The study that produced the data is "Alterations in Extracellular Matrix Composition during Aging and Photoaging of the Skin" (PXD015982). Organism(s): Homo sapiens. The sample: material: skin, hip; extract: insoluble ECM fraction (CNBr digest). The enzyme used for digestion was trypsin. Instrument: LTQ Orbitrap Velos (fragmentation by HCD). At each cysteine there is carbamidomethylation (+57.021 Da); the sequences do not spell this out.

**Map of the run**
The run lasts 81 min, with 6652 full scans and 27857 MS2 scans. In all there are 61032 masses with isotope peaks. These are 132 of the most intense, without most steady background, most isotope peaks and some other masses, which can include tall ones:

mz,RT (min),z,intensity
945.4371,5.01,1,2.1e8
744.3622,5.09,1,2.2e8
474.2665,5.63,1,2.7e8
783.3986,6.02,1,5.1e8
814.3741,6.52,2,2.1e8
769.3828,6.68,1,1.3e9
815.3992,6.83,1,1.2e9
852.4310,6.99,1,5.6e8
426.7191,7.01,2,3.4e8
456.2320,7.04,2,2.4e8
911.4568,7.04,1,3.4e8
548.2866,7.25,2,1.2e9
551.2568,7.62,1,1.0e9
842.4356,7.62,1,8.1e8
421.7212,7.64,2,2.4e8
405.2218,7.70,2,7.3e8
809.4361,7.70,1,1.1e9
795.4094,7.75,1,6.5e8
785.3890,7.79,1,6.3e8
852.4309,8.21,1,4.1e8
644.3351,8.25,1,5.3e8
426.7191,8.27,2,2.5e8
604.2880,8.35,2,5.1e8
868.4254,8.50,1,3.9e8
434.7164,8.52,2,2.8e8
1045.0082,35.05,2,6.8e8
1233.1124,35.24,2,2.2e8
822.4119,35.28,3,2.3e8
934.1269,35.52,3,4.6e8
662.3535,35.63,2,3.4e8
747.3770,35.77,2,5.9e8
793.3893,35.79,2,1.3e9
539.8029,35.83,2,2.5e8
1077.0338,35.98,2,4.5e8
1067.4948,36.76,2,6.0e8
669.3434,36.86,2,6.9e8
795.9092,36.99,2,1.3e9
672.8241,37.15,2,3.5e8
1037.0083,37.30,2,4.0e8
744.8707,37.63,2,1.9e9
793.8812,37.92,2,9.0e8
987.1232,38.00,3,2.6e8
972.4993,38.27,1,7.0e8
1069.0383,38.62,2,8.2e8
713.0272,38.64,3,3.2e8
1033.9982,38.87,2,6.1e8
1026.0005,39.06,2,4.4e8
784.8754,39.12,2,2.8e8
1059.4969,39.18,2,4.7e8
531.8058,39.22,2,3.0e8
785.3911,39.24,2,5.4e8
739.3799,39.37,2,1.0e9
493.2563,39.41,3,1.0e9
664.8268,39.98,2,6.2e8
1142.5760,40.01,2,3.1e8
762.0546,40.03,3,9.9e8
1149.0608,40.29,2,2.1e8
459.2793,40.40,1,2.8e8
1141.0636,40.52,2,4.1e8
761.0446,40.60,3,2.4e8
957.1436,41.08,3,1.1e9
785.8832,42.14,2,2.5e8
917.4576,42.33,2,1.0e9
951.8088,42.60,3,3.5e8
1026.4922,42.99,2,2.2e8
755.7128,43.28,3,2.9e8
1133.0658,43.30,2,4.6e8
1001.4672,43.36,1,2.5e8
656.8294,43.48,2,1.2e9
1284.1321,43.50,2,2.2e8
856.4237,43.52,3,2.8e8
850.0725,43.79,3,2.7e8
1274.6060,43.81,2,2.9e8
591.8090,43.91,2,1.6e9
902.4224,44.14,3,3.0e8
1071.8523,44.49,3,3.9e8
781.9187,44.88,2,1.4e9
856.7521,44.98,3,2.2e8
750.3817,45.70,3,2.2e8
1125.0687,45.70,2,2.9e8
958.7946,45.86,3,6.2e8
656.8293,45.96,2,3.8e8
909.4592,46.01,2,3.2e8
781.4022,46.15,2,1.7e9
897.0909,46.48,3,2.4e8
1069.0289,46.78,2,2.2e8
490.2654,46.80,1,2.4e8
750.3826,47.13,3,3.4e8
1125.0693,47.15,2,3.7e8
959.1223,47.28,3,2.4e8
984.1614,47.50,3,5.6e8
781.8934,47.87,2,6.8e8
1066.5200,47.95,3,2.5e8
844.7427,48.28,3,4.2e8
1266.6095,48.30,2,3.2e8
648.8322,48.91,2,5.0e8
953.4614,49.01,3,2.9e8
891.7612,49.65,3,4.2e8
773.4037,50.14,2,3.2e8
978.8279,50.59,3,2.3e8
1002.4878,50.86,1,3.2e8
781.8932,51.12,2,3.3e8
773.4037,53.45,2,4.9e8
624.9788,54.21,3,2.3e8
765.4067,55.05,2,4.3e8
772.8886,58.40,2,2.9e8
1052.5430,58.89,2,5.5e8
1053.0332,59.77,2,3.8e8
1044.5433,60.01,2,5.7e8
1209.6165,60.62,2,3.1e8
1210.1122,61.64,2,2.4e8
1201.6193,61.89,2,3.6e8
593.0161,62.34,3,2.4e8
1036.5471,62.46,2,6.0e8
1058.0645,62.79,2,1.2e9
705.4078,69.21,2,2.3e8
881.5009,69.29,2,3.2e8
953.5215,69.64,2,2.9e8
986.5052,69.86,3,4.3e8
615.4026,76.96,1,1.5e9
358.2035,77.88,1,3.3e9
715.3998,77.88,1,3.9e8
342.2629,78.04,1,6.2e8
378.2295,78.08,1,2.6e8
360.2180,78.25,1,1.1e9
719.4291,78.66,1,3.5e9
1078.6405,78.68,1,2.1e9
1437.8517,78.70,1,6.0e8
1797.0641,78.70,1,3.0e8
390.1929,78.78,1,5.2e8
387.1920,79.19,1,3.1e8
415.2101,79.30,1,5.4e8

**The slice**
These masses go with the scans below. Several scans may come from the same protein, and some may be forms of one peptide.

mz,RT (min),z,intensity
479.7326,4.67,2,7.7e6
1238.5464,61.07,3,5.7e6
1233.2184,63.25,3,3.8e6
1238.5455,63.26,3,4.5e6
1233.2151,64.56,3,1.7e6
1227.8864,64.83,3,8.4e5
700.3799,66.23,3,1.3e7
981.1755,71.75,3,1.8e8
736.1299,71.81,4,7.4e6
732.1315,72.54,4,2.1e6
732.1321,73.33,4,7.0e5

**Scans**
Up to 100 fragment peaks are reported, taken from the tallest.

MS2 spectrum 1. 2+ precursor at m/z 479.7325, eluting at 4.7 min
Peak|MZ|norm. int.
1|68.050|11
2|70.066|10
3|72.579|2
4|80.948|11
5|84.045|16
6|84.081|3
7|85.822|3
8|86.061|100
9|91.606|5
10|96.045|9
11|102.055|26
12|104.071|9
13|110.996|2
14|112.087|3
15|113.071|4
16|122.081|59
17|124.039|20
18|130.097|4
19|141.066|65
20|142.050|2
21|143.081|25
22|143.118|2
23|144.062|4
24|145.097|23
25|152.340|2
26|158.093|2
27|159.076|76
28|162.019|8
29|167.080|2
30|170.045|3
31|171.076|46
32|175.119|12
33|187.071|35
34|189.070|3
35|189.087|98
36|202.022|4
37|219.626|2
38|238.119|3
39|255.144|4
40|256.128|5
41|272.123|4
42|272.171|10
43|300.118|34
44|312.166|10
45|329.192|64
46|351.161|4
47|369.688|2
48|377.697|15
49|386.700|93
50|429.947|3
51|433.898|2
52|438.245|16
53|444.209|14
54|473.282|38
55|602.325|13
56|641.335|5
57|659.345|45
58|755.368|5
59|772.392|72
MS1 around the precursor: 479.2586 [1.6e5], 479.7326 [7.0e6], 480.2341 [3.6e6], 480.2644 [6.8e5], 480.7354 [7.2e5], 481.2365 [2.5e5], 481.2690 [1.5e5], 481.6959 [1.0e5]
What it could be: no reliable match

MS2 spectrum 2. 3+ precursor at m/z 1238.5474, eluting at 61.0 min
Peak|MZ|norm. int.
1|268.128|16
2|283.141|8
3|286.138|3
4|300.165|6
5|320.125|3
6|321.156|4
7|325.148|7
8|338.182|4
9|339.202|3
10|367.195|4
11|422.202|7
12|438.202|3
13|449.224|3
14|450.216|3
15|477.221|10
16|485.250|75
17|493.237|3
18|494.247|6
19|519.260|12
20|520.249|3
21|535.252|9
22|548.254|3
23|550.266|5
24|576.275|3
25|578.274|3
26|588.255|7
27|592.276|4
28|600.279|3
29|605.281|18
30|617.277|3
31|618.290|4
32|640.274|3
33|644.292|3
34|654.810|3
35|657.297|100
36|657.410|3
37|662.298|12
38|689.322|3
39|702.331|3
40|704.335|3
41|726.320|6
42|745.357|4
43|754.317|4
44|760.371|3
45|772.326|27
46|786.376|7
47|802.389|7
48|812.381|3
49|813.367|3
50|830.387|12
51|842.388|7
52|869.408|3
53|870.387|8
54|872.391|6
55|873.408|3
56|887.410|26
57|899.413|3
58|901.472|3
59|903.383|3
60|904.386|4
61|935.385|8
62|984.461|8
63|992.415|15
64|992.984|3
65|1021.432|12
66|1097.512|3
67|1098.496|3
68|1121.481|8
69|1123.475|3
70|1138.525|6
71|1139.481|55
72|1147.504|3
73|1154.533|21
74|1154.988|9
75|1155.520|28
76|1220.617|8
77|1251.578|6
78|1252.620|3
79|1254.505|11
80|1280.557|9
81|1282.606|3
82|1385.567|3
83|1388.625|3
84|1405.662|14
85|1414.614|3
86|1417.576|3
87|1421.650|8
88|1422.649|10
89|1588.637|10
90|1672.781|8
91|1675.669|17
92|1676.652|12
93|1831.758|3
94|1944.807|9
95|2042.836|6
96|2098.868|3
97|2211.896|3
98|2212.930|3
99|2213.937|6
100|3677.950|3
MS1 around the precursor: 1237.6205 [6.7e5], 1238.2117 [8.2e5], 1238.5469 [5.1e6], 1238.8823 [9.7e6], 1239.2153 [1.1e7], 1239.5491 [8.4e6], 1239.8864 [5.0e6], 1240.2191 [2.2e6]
What it could be:
* GPQGHQGPAGPP(+15.99)GPPGPP(+15.99)GPP(+15.99)GVSGGGYDFGYDGDFYR, 0.70
Fragment ions:
- 268.13: int GPP(+15.99)
- 283.14: b3
- 320.13: int DFG
- 321.16: y2-NH3
- 325.15: int GPP(+15.99)G
- 338.18: y2
- 367.20: int PP(+15.99)GV
- 422.20: int P(+15.99)GPPG
- 438.20: int P(+15.99)GPP(+15.99)G
- 449.22: a5
- 477.22: b5
- 485.25: y3
- 493.24: int PAGPP(+15.99)G
- 519.26: int PP(+15.99)GPPG
- 535.25: int PP(+15.99)GPP(+15.99)G
- 548.25: int PQGHQ
- 588.26: b6-NH3
- 600.28: y4
- 605.28: b6
- 640.27: y5-NH3
- 644.29: b7-H2O
- 657.30: y5
- 662.30: b7
- 754.32: y6-H2O
- 772.33: y6
- 812.38: b9-H2O
- 813.37: b9-NH3
- 830.39: b9
- 869.41: b10-H2O
- 870.39: b10-NH3
- 887.41: b10
- 935.39: y7
- 984.46: b11
- 992.42: y8
- 1021.43: y19++
- 1097.51: b12
- 1121.48: y9-H2O
- 1139.48: y9
- 1154.53: b13
- 1154.99: y22++
- 1251.58: b14
- 1254.51: y10
- 1280.56: y25++
- 1388.63: b16-NH3
- 1405.66: b16
- 1417.58: y11
- 1588.64: y14
- 1672.78: b19
- 1675.67: y15
- 1831.76: y17
- 1944.81: y18
- 2098.87: y20

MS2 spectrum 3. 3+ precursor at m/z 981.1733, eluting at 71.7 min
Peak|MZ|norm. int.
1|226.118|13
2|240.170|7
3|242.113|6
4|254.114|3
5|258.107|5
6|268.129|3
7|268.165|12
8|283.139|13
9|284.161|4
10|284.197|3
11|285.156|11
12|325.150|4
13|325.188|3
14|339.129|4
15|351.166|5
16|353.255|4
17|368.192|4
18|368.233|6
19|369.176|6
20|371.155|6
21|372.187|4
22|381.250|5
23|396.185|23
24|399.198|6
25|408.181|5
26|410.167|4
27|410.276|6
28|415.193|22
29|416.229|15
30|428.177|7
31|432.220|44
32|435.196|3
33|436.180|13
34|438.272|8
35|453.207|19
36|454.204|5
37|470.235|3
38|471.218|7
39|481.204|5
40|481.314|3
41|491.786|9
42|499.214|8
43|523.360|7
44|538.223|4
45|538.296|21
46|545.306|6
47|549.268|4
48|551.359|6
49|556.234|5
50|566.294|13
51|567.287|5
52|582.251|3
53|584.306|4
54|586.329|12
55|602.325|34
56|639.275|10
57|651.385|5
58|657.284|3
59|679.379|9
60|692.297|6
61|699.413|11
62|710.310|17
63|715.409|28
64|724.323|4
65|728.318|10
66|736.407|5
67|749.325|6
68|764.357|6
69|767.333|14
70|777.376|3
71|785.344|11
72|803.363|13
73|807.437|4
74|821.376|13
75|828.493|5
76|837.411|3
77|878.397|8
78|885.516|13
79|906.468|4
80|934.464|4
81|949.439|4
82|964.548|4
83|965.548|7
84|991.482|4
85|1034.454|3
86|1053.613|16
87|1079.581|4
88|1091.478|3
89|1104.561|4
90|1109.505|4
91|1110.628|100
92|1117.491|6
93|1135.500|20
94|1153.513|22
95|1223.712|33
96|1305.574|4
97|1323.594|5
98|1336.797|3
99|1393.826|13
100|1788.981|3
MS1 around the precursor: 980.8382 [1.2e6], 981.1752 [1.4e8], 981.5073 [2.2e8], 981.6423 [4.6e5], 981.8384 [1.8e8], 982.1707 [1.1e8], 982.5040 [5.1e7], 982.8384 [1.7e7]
What it could be:
* GPSGEAGTAGPP(+15.99)GTP(+15.99)GPQGLLGAPGILGLP(+15.99)GSR, 0.65
Fragment ions:
- 226.12: int PQ
- 242.11: b3
- 258.11: int GEA
- 268.13: int GPP(+15.99)
- 268.17: int PGI
- 283.14: int GPQ
- 284.16: int GLP(+15.99)
- 284.20: int GLL
- 325.15: int GPP(+15.99)G
- 369.18: int PP(+15.99)GT
- 371.16: int PSGE
- 381.25: int PGIL
- 396.19: int P(+15.99)GPQ
- 410.17: b5-H2O
- 415.19: y4-NH3
- 428.18: b5
- 432.22: y4
- 438.27: int PGILG
- 453.21: int P(+15.99)GPQG
- 471.22: a6
- 481.20: b6-H2O
- 491.79: y10++
- 499.21: b6
- 538.22: b7-H2O
- 545.31: y5
- 551.36: int PGILGL
- 556.23: b7
- 566.29: int P(+15.99)GPQGL
- 602.33: y6
- 639.28: b8-H2O
- 657.28: b8
- 710.31: b9-H2O
- 715.41: y7
- 728.32: b9
- 767.33: b10-H2O
- 785.34: b10
- 828.49: y8
- 885.52: y9
- 964.55: y10-H2O
- 965.55: y10-NH3
- 1034.45: b13-H2O
- 1053.61: y11
- 1110.63: y12
- 1135.50: b14-H2O
- 1153.51: b14
- 1223.71: y13
- 1305.57: b16-H2O
- 1323.59: b16
- 1336.80: y14
- 1393.83: y15
- 1788.98: y19

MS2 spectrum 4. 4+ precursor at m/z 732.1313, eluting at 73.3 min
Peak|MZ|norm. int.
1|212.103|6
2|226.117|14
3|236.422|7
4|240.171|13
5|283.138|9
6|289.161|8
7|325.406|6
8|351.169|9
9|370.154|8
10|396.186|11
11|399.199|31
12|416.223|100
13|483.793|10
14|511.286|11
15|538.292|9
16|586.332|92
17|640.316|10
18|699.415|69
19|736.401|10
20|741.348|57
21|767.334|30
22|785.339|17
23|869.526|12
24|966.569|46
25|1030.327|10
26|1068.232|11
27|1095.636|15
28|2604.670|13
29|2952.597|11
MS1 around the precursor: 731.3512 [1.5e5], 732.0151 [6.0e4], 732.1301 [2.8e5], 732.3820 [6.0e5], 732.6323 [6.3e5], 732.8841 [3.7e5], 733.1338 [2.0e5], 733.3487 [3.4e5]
What it could be:
* GPSGEAGTAGPP(+15.99)GTP(+15.99)GPQGLLGAPGILGLPGSR, 0.30
Fragment ions:
- 226.12: int PQ
- 283.14: int GPQ
- 396.19: int P(+15.99)GPQ
- 399.20: y4-NH3
- 416.22: y4
- 483.79: y10++
- 586.33: y6
- 699.42: y7
- 767.33: b10-H2O
- 785.34: b10
- 869.53: y9
- 966.57: y10

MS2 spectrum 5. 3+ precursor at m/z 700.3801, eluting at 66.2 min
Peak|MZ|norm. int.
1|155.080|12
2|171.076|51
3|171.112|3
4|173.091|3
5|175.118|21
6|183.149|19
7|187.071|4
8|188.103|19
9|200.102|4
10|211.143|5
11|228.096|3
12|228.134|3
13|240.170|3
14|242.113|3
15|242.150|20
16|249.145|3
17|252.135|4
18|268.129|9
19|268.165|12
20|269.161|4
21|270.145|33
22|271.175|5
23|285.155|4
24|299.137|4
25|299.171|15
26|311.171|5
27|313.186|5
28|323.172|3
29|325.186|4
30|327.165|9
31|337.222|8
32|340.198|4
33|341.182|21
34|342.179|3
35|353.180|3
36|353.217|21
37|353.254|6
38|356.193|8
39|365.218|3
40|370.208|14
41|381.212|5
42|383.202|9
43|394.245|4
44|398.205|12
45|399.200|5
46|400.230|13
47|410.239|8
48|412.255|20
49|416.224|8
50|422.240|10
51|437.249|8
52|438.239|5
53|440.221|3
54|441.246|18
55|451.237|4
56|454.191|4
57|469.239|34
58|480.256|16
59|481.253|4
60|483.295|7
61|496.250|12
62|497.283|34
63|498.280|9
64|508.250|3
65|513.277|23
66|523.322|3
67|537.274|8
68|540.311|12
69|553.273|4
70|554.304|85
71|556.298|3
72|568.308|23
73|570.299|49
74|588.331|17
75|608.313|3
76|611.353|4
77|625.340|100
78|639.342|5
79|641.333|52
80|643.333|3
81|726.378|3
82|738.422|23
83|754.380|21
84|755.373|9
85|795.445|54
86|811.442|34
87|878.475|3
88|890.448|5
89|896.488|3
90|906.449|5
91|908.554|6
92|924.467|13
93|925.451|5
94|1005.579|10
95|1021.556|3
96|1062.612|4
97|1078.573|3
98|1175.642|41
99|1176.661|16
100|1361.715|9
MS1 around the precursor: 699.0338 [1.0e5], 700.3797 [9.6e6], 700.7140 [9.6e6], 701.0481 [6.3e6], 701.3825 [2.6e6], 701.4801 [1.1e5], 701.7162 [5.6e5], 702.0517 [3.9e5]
What it could be:
* GLP(+15.99)GVAGAVGEP(+15.99)GPLGIAGPPGAR, 0.65
Fragment ions:
- 155.08: int GP
- 171.08: int P(+15.99)G
- 171.11: b2
- 175.12: y1
- 183.15: int PL-CO
- 187.07: int GE
- 200.10: int AGA
- 211.14: int PL
- 228.13: int GVA
- 242.15: int GIA
- 249.15: y5++
- 252.14: int GPP
- 268.13: int P(+15.99)GP
- 268.17: int GPL
- 270.15: int P(+15.99)GV
- 285.16: int GVAG
- 299.17: int VAGA
- 313.19: a4
- 323.17: b4-H2O
- 325.19: int GPLG
- 341.18: b4
- 381.21: int P(+15.99)GPL
- 383.20: y4-NH3
- 398.21: int P(+15.99)GVAG
- 400.23: y4
- 422.24: b5-H2O
- 469.24: int P(+15.99)GVAGA
- 480.26: y5-NH3
- 497.28: y5
- 537.27: y6-NH3
- 540.31: a7
- 554.30: y6
- 568.31: b7
- 588.33: y13++
- 608.31: y7-NH3
- 611.35: a8
- 625.34: y7
- 639.34: b8
- 738.42: b9
- 795.45: b10
- 896.49: a11
- 924.47: b11
- 1005.58: y11
- 1021.56: y23++
- 1062.61: y12
- 1175.64: y13
- 1361.72: b16

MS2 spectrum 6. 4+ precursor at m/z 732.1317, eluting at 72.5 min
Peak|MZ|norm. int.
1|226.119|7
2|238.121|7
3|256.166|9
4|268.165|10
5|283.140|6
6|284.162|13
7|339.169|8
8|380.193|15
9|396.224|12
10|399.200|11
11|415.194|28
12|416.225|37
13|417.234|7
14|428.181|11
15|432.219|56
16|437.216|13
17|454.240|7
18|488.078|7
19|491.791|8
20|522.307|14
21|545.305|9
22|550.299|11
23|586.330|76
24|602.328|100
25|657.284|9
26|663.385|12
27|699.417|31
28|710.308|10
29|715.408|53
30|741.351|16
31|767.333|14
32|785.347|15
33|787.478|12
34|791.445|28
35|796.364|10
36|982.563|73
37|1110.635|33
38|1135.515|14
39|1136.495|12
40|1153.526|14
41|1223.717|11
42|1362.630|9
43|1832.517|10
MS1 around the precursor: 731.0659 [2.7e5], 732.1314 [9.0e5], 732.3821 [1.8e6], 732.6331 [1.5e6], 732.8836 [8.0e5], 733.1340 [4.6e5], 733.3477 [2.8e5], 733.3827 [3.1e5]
What it could be:
* GPSGEAGTAGPP(+15.99)GTPGPQGLLGAPGILGLP(+15.99)GSR, 0.35
Fragment ions:
- 226.12: int PQ
- 268.17: int PGI
- 283.14: int GPQ
- 284.16: int GLP(+15.99)
- 339.17: int AGPP(+15.99)
- 380.19: int PGPQ
- 396.22: int PQGL
- 415.19: y4-NH3
- 428.18: b5
- 432.22: y4
- 437.22: int PGPQG
- 491.79: y10++
- 545.31: y5
- 550.30: int PGPQGL
- 602.33: y6
- 657.28: b8
- 710.31: b9-H2O
- 715.41: y7
- 767.33: b10-H2O
- 785.35: b10
- 982.56: y10
- 1110.64: y12
- 1135.52: b14-H2O
- 1153.53: b14
- 1223.72: y13

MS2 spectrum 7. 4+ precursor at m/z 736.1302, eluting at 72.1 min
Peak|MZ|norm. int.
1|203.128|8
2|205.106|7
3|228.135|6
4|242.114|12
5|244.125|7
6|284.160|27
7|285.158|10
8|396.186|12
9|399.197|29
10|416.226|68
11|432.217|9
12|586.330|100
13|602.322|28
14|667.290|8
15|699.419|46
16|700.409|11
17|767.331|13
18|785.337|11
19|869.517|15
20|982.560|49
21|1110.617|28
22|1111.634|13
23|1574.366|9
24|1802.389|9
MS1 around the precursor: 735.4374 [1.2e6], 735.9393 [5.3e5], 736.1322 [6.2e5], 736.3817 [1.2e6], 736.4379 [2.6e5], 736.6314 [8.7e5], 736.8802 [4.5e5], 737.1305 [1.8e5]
What it could be:
* GPSGEAGTAGPP(+15.99)GTP(+15.99)GPQGLLGAP(+15.99)GILGLPGSR, 0.30
Fragment ions:
- 242.11: b3
- 284.16: int P(+15.99)GI
- 285.16: y6-NH3++
- 396.19: int P(+15.99)GPQ
- 399.20: y4-NH3
- 416.23: y4
- 586.33: y6
- 699.42: y7
- 767.33: b10-H2O
- 785.34: b10
- 869.52: y9
- 982.56: y10
- 1110.62: y12

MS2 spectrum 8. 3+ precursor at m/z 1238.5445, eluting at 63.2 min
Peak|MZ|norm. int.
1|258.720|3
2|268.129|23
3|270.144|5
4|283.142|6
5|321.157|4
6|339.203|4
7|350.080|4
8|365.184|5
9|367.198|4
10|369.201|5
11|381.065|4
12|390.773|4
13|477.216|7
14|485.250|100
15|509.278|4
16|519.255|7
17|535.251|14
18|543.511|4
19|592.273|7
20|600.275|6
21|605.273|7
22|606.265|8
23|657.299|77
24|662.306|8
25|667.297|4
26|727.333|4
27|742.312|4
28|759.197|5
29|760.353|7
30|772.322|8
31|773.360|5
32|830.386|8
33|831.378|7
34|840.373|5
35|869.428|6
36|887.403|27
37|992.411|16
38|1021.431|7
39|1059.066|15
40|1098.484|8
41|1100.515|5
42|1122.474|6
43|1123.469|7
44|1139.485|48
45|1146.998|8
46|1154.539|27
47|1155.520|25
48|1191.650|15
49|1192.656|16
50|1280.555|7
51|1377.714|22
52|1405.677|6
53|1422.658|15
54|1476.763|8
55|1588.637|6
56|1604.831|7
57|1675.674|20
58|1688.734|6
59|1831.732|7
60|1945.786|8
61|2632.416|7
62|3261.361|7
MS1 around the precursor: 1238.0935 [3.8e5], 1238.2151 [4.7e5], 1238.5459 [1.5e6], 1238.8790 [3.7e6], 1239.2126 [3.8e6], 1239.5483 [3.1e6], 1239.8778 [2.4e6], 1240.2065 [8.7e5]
What it could be:
* GPQGHQGPAGPP(+15.99)GP(+15.99)PGPPGP(+15.99)PGVSGGGYDFGYDGDFYR, 0.20
* GPQGHQGPAGP(+15.99)PGPP(+15.99)GPPGP(+15.99)PGVSGGGYDFGYDGDFYR, 0.20
* GPQGHQGPAGP(+15.99)PGP(+15.99)PGPPGPP(+15.99)GVSGGGYDFGYDGDFYR, 0.20
* GPQGHQGPAGP(+15.99)PGPPGPP(+15.99)GP(+15.99)PGVSGGGYDFGYDGDFYR, 0.05
Fragment ions (top candidate):
- 268.13: int GPP(+15.99)
- 283.14: b3
- 321.16: y2-NH3
- 365.18: int P(+15.99)PGP
- 367.20: int P(+15.99)PGV
- 477.22: b5
- 485.25: y3
- 519.26: int P(+15.99)PGPPG
- 535.25: int PP(+15.99)GP(+15.99)PG
- 600.28: y4
- 605.27: b6
- 657.30: y5
- 662.31: b7
- 742.31: b8-NH3
- 772.32: y6
- 830.39: b9
- 887.40: b10
- 992.41: y8
- 1021.43: y19++
- 1098.48: y21++
- 1122.47: y9-NH3
- 1123.47: y9-NH3 isotope
- 1139.49: y9
- 1147.00: y22++
- 1154.54: b13
- 1280.56: y25++
- 1588.64: y14
- 1675.67: y15
- 1688.73: b36++
- 1831.73: y17

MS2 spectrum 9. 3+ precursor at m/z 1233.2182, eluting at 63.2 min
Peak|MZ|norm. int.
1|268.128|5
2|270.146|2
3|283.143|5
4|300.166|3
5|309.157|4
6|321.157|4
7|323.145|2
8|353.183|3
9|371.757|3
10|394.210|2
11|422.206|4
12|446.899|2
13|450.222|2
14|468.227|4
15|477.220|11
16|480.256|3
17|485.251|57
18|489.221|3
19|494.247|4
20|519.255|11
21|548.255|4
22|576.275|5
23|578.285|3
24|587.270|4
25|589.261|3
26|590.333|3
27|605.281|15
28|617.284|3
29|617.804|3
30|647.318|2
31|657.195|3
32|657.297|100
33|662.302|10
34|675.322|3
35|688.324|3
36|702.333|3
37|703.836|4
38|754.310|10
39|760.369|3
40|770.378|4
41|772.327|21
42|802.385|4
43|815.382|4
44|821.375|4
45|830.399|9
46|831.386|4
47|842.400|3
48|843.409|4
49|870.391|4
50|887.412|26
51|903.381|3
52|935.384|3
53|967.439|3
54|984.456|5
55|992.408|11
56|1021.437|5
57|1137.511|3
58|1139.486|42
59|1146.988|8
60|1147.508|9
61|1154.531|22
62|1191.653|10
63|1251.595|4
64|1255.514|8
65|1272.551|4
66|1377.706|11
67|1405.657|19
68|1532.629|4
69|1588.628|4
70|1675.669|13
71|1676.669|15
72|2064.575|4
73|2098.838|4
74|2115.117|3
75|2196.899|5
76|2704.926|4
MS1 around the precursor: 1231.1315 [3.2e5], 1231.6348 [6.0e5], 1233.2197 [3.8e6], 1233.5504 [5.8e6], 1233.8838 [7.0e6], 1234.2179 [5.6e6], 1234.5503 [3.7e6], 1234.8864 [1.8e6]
What it could be:
* GPQGHQGPAGPP(+15.99)GPPGPPGPP(+15.99)GVSGGGYDFGYDGDFYR, 0.60
* GPQGHQGPAGPP(+15.99)GPPGPP(+15.99)GPPGVSGGGYDFGYDGDFYR, 0.05
Fragment ions (top candidate):
- 268.13: int GPP(+15.99)
- 270.15: int P(+15.99)GV
- 283.14: b3
- 309.16: int GPPG
- 321.16: y2-NH3
- 323.15: b7-NH3++
- 422.21: int P(+15.99)GPPG
- 468.23: y3-NH3
- 477.22: b5
- 485.25: y3
- 519.26: int PP(+15.99)GPPG
- 548.26: int PQGHQ
- 587.27: b6-H2O
- 605.28: b6
- 617.28: b14-H2O++
- 657.30: y5
- 662.30: b7
- 754.31: y6-H2O
- 772.33: y6
- 830.40: b9
- 870.39: b10-NH3
- 887.41: b10
- 935.38: y7
- 967.44: b11-NH3
- 984.46: b11
- 992.41: y8
- 1021.44: y19++
- 1137.51: b13-NH3
- 1139.49: y9
- 1146.99: y22++
- 1154.53: b13
- 1251.60: b14
- 1272.55: y25++
- 1405.66: b16
- 1588.63: y14
- 1675.67: y15
- 1676.67: y15 isotope
- 2098.84: y20

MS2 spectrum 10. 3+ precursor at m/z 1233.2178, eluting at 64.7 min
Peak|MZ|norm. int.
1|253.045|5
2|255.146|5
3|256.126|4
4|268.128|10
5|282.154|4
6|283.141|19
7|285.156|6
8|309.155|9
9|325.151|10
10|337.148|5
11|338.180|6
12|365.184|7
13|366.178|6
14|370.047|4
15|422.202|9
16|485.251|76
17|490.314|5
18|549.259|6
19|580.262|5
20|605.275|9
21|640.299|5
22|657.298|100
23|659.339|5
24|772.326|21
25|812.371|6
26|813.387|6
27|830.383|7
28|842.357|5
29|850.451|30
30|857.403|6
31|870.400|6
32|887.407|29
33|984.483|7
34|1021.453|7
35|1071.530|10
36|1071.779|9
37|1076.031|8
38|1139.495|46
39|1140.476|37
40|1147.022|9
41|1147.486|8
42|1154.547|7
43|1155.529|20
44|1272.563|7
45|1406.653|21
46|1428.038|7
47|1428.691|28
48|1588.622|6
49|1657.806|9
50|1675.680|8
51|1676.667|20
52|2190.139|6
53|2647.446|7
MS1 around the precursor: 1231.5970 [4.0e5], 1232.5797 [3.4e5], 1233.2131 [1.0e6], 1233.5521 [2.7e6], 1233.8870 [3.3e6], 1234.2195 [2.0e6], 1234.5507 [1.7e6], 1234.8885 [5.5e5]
What it could be:
* GPQGHQGPAGPP(+15.99)GPP(+15.99)GPPGPPGVSGGGYDFGYDGDFYR, 0.10
* GPQGHQGPAGPP(+15.99)GPPGPP(+15.99)GPPGVSGGGYDFGYDGDFYR, 0.10
* GPQGHQGPAGPP(+15.99)GPPGPPGPP(+15.99)GVSGGGYDFGYDGDFYR, 0.10
Fragment ions (top candidate):
- 255.15: a3
- 268.13: int GPP(+15.99)
- 283.14: b3
- 309.16: int GPPG
- 325.15: int GPP(+15.99)G
- 338.18: y2
- 365.18: int PP(+15.99)GP
- 422.20: int P(+15.99)GPPG
- 485.25: y3
- 549.26: b12++
- 605.28: b6
- 657.30: y5
- 772.33: y6
- 812.37: b9-H2O
- 830.38: b9
- 870.40: b10-NH3
- 887.41: b10
- 984.48: b11
- 1139.50: y9
- 1154.55: b13
- 1272.56: y25++
- 1588.62: y14
- 1675.68: y15

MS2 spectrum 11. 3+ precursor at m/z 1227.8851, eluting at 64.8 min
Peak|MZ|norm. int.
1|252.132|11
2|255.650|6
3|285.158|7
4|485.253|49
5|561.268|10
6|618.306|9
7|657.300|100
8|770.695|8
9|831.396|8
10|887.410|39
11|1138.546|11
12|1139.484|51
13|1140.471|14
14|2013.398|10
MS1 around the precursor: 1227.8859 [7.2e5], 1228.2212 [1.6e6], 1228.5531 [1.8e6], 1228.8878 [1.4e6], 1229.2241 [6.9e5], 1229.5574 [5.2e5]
What it could be:
* GPQGHQGPAGPPGPP(+15.99)GPPGPPGVSGGGYDFGYDGDFYR, 0.10
* GPQGHQGPAGPPGPPGPP(+15.99)GPPGVSGGGYDFGYDGDFYR, 0.10
* GPQGHQGPAGPPGPPGPPGPP(+15.99)GVSGGGYDFGYDGDFYR, 0.10
Fragment ions (top candidate):
- 485.25: y3
- 561.27: b13-NH3++
- 618.31: b14++
- 657.30: y5
- 887.41: b10
- 1138.55: b13
- 1139.48: y9

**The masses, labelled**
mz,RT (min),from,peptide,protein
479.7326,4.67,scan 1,not assigned,-
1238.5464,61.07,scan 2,GPQGHQGPAGPP(+15.99)GPPGPP(+15.99)GPP(+15.99)GVSGGGYDFGYDGDFYR (uncertain),"COL1A2, if the peptide is right"
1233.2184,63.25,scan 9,GPQGHQGPAGPP(+15.99)GPPGPPGPP(+15.99)GVSGGGYDFGYDGDFYR (uncertain),"COL1A2, if the peptide is right"
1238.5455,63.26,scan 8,GPQGHQGPAGPP(+15.99)GP(+15.99)PGPPGP(+15.99)PGVSGGGYDFGYDGDFYR (only a guess),"COL1A2, if the peptide is right"
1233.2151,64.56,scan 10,GPQGHQGPAGPP(+15.99)GPP(+15.99)GPPGPPGVSGGGYDFGYDGDFYR (only a guess),"COL1A2, if the peptide is right"
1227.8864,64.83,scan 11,GPQGHQGPAGPPGPP(+15.99)GPPGPPGVSGGGYDFGYDGDFYR (only a guess),"COL1A2, if the peptide is right"
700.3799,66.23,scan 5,GLP(+15.99)GVAGAVGEP(+15.99)GPLGIAGPPGAR (uncertain),"COL1A2, if the peptide is right"
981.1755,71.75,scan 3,GPSGEAGTAGPP(+15.99)GTP(+15.99)GPQGLLGAPGILGLP(+15.99)GSR (uncertain),"COL1A2, if the peptide is right"
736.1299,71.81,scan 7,GPSGEAGTAGPP(+15.99)GTP(+15.99)GPQGLLGAP(+15.99)GILGLPGSR (only a guess),"COL1A2, if the peptide is right"
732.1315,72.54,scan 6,GPSGEAGTAGPP(+15.99)GTPGPQGLLGAPGILGLP(+15.99)GSR (only a guess),"COL1A2, if the peptide is right"
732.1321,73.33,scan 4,GPSGEAGTAGPP(+15.99)GTP(+15.99)GPQGLLGAPGILGLPGSR (only a guess),"COL1A2, if the peptide is right"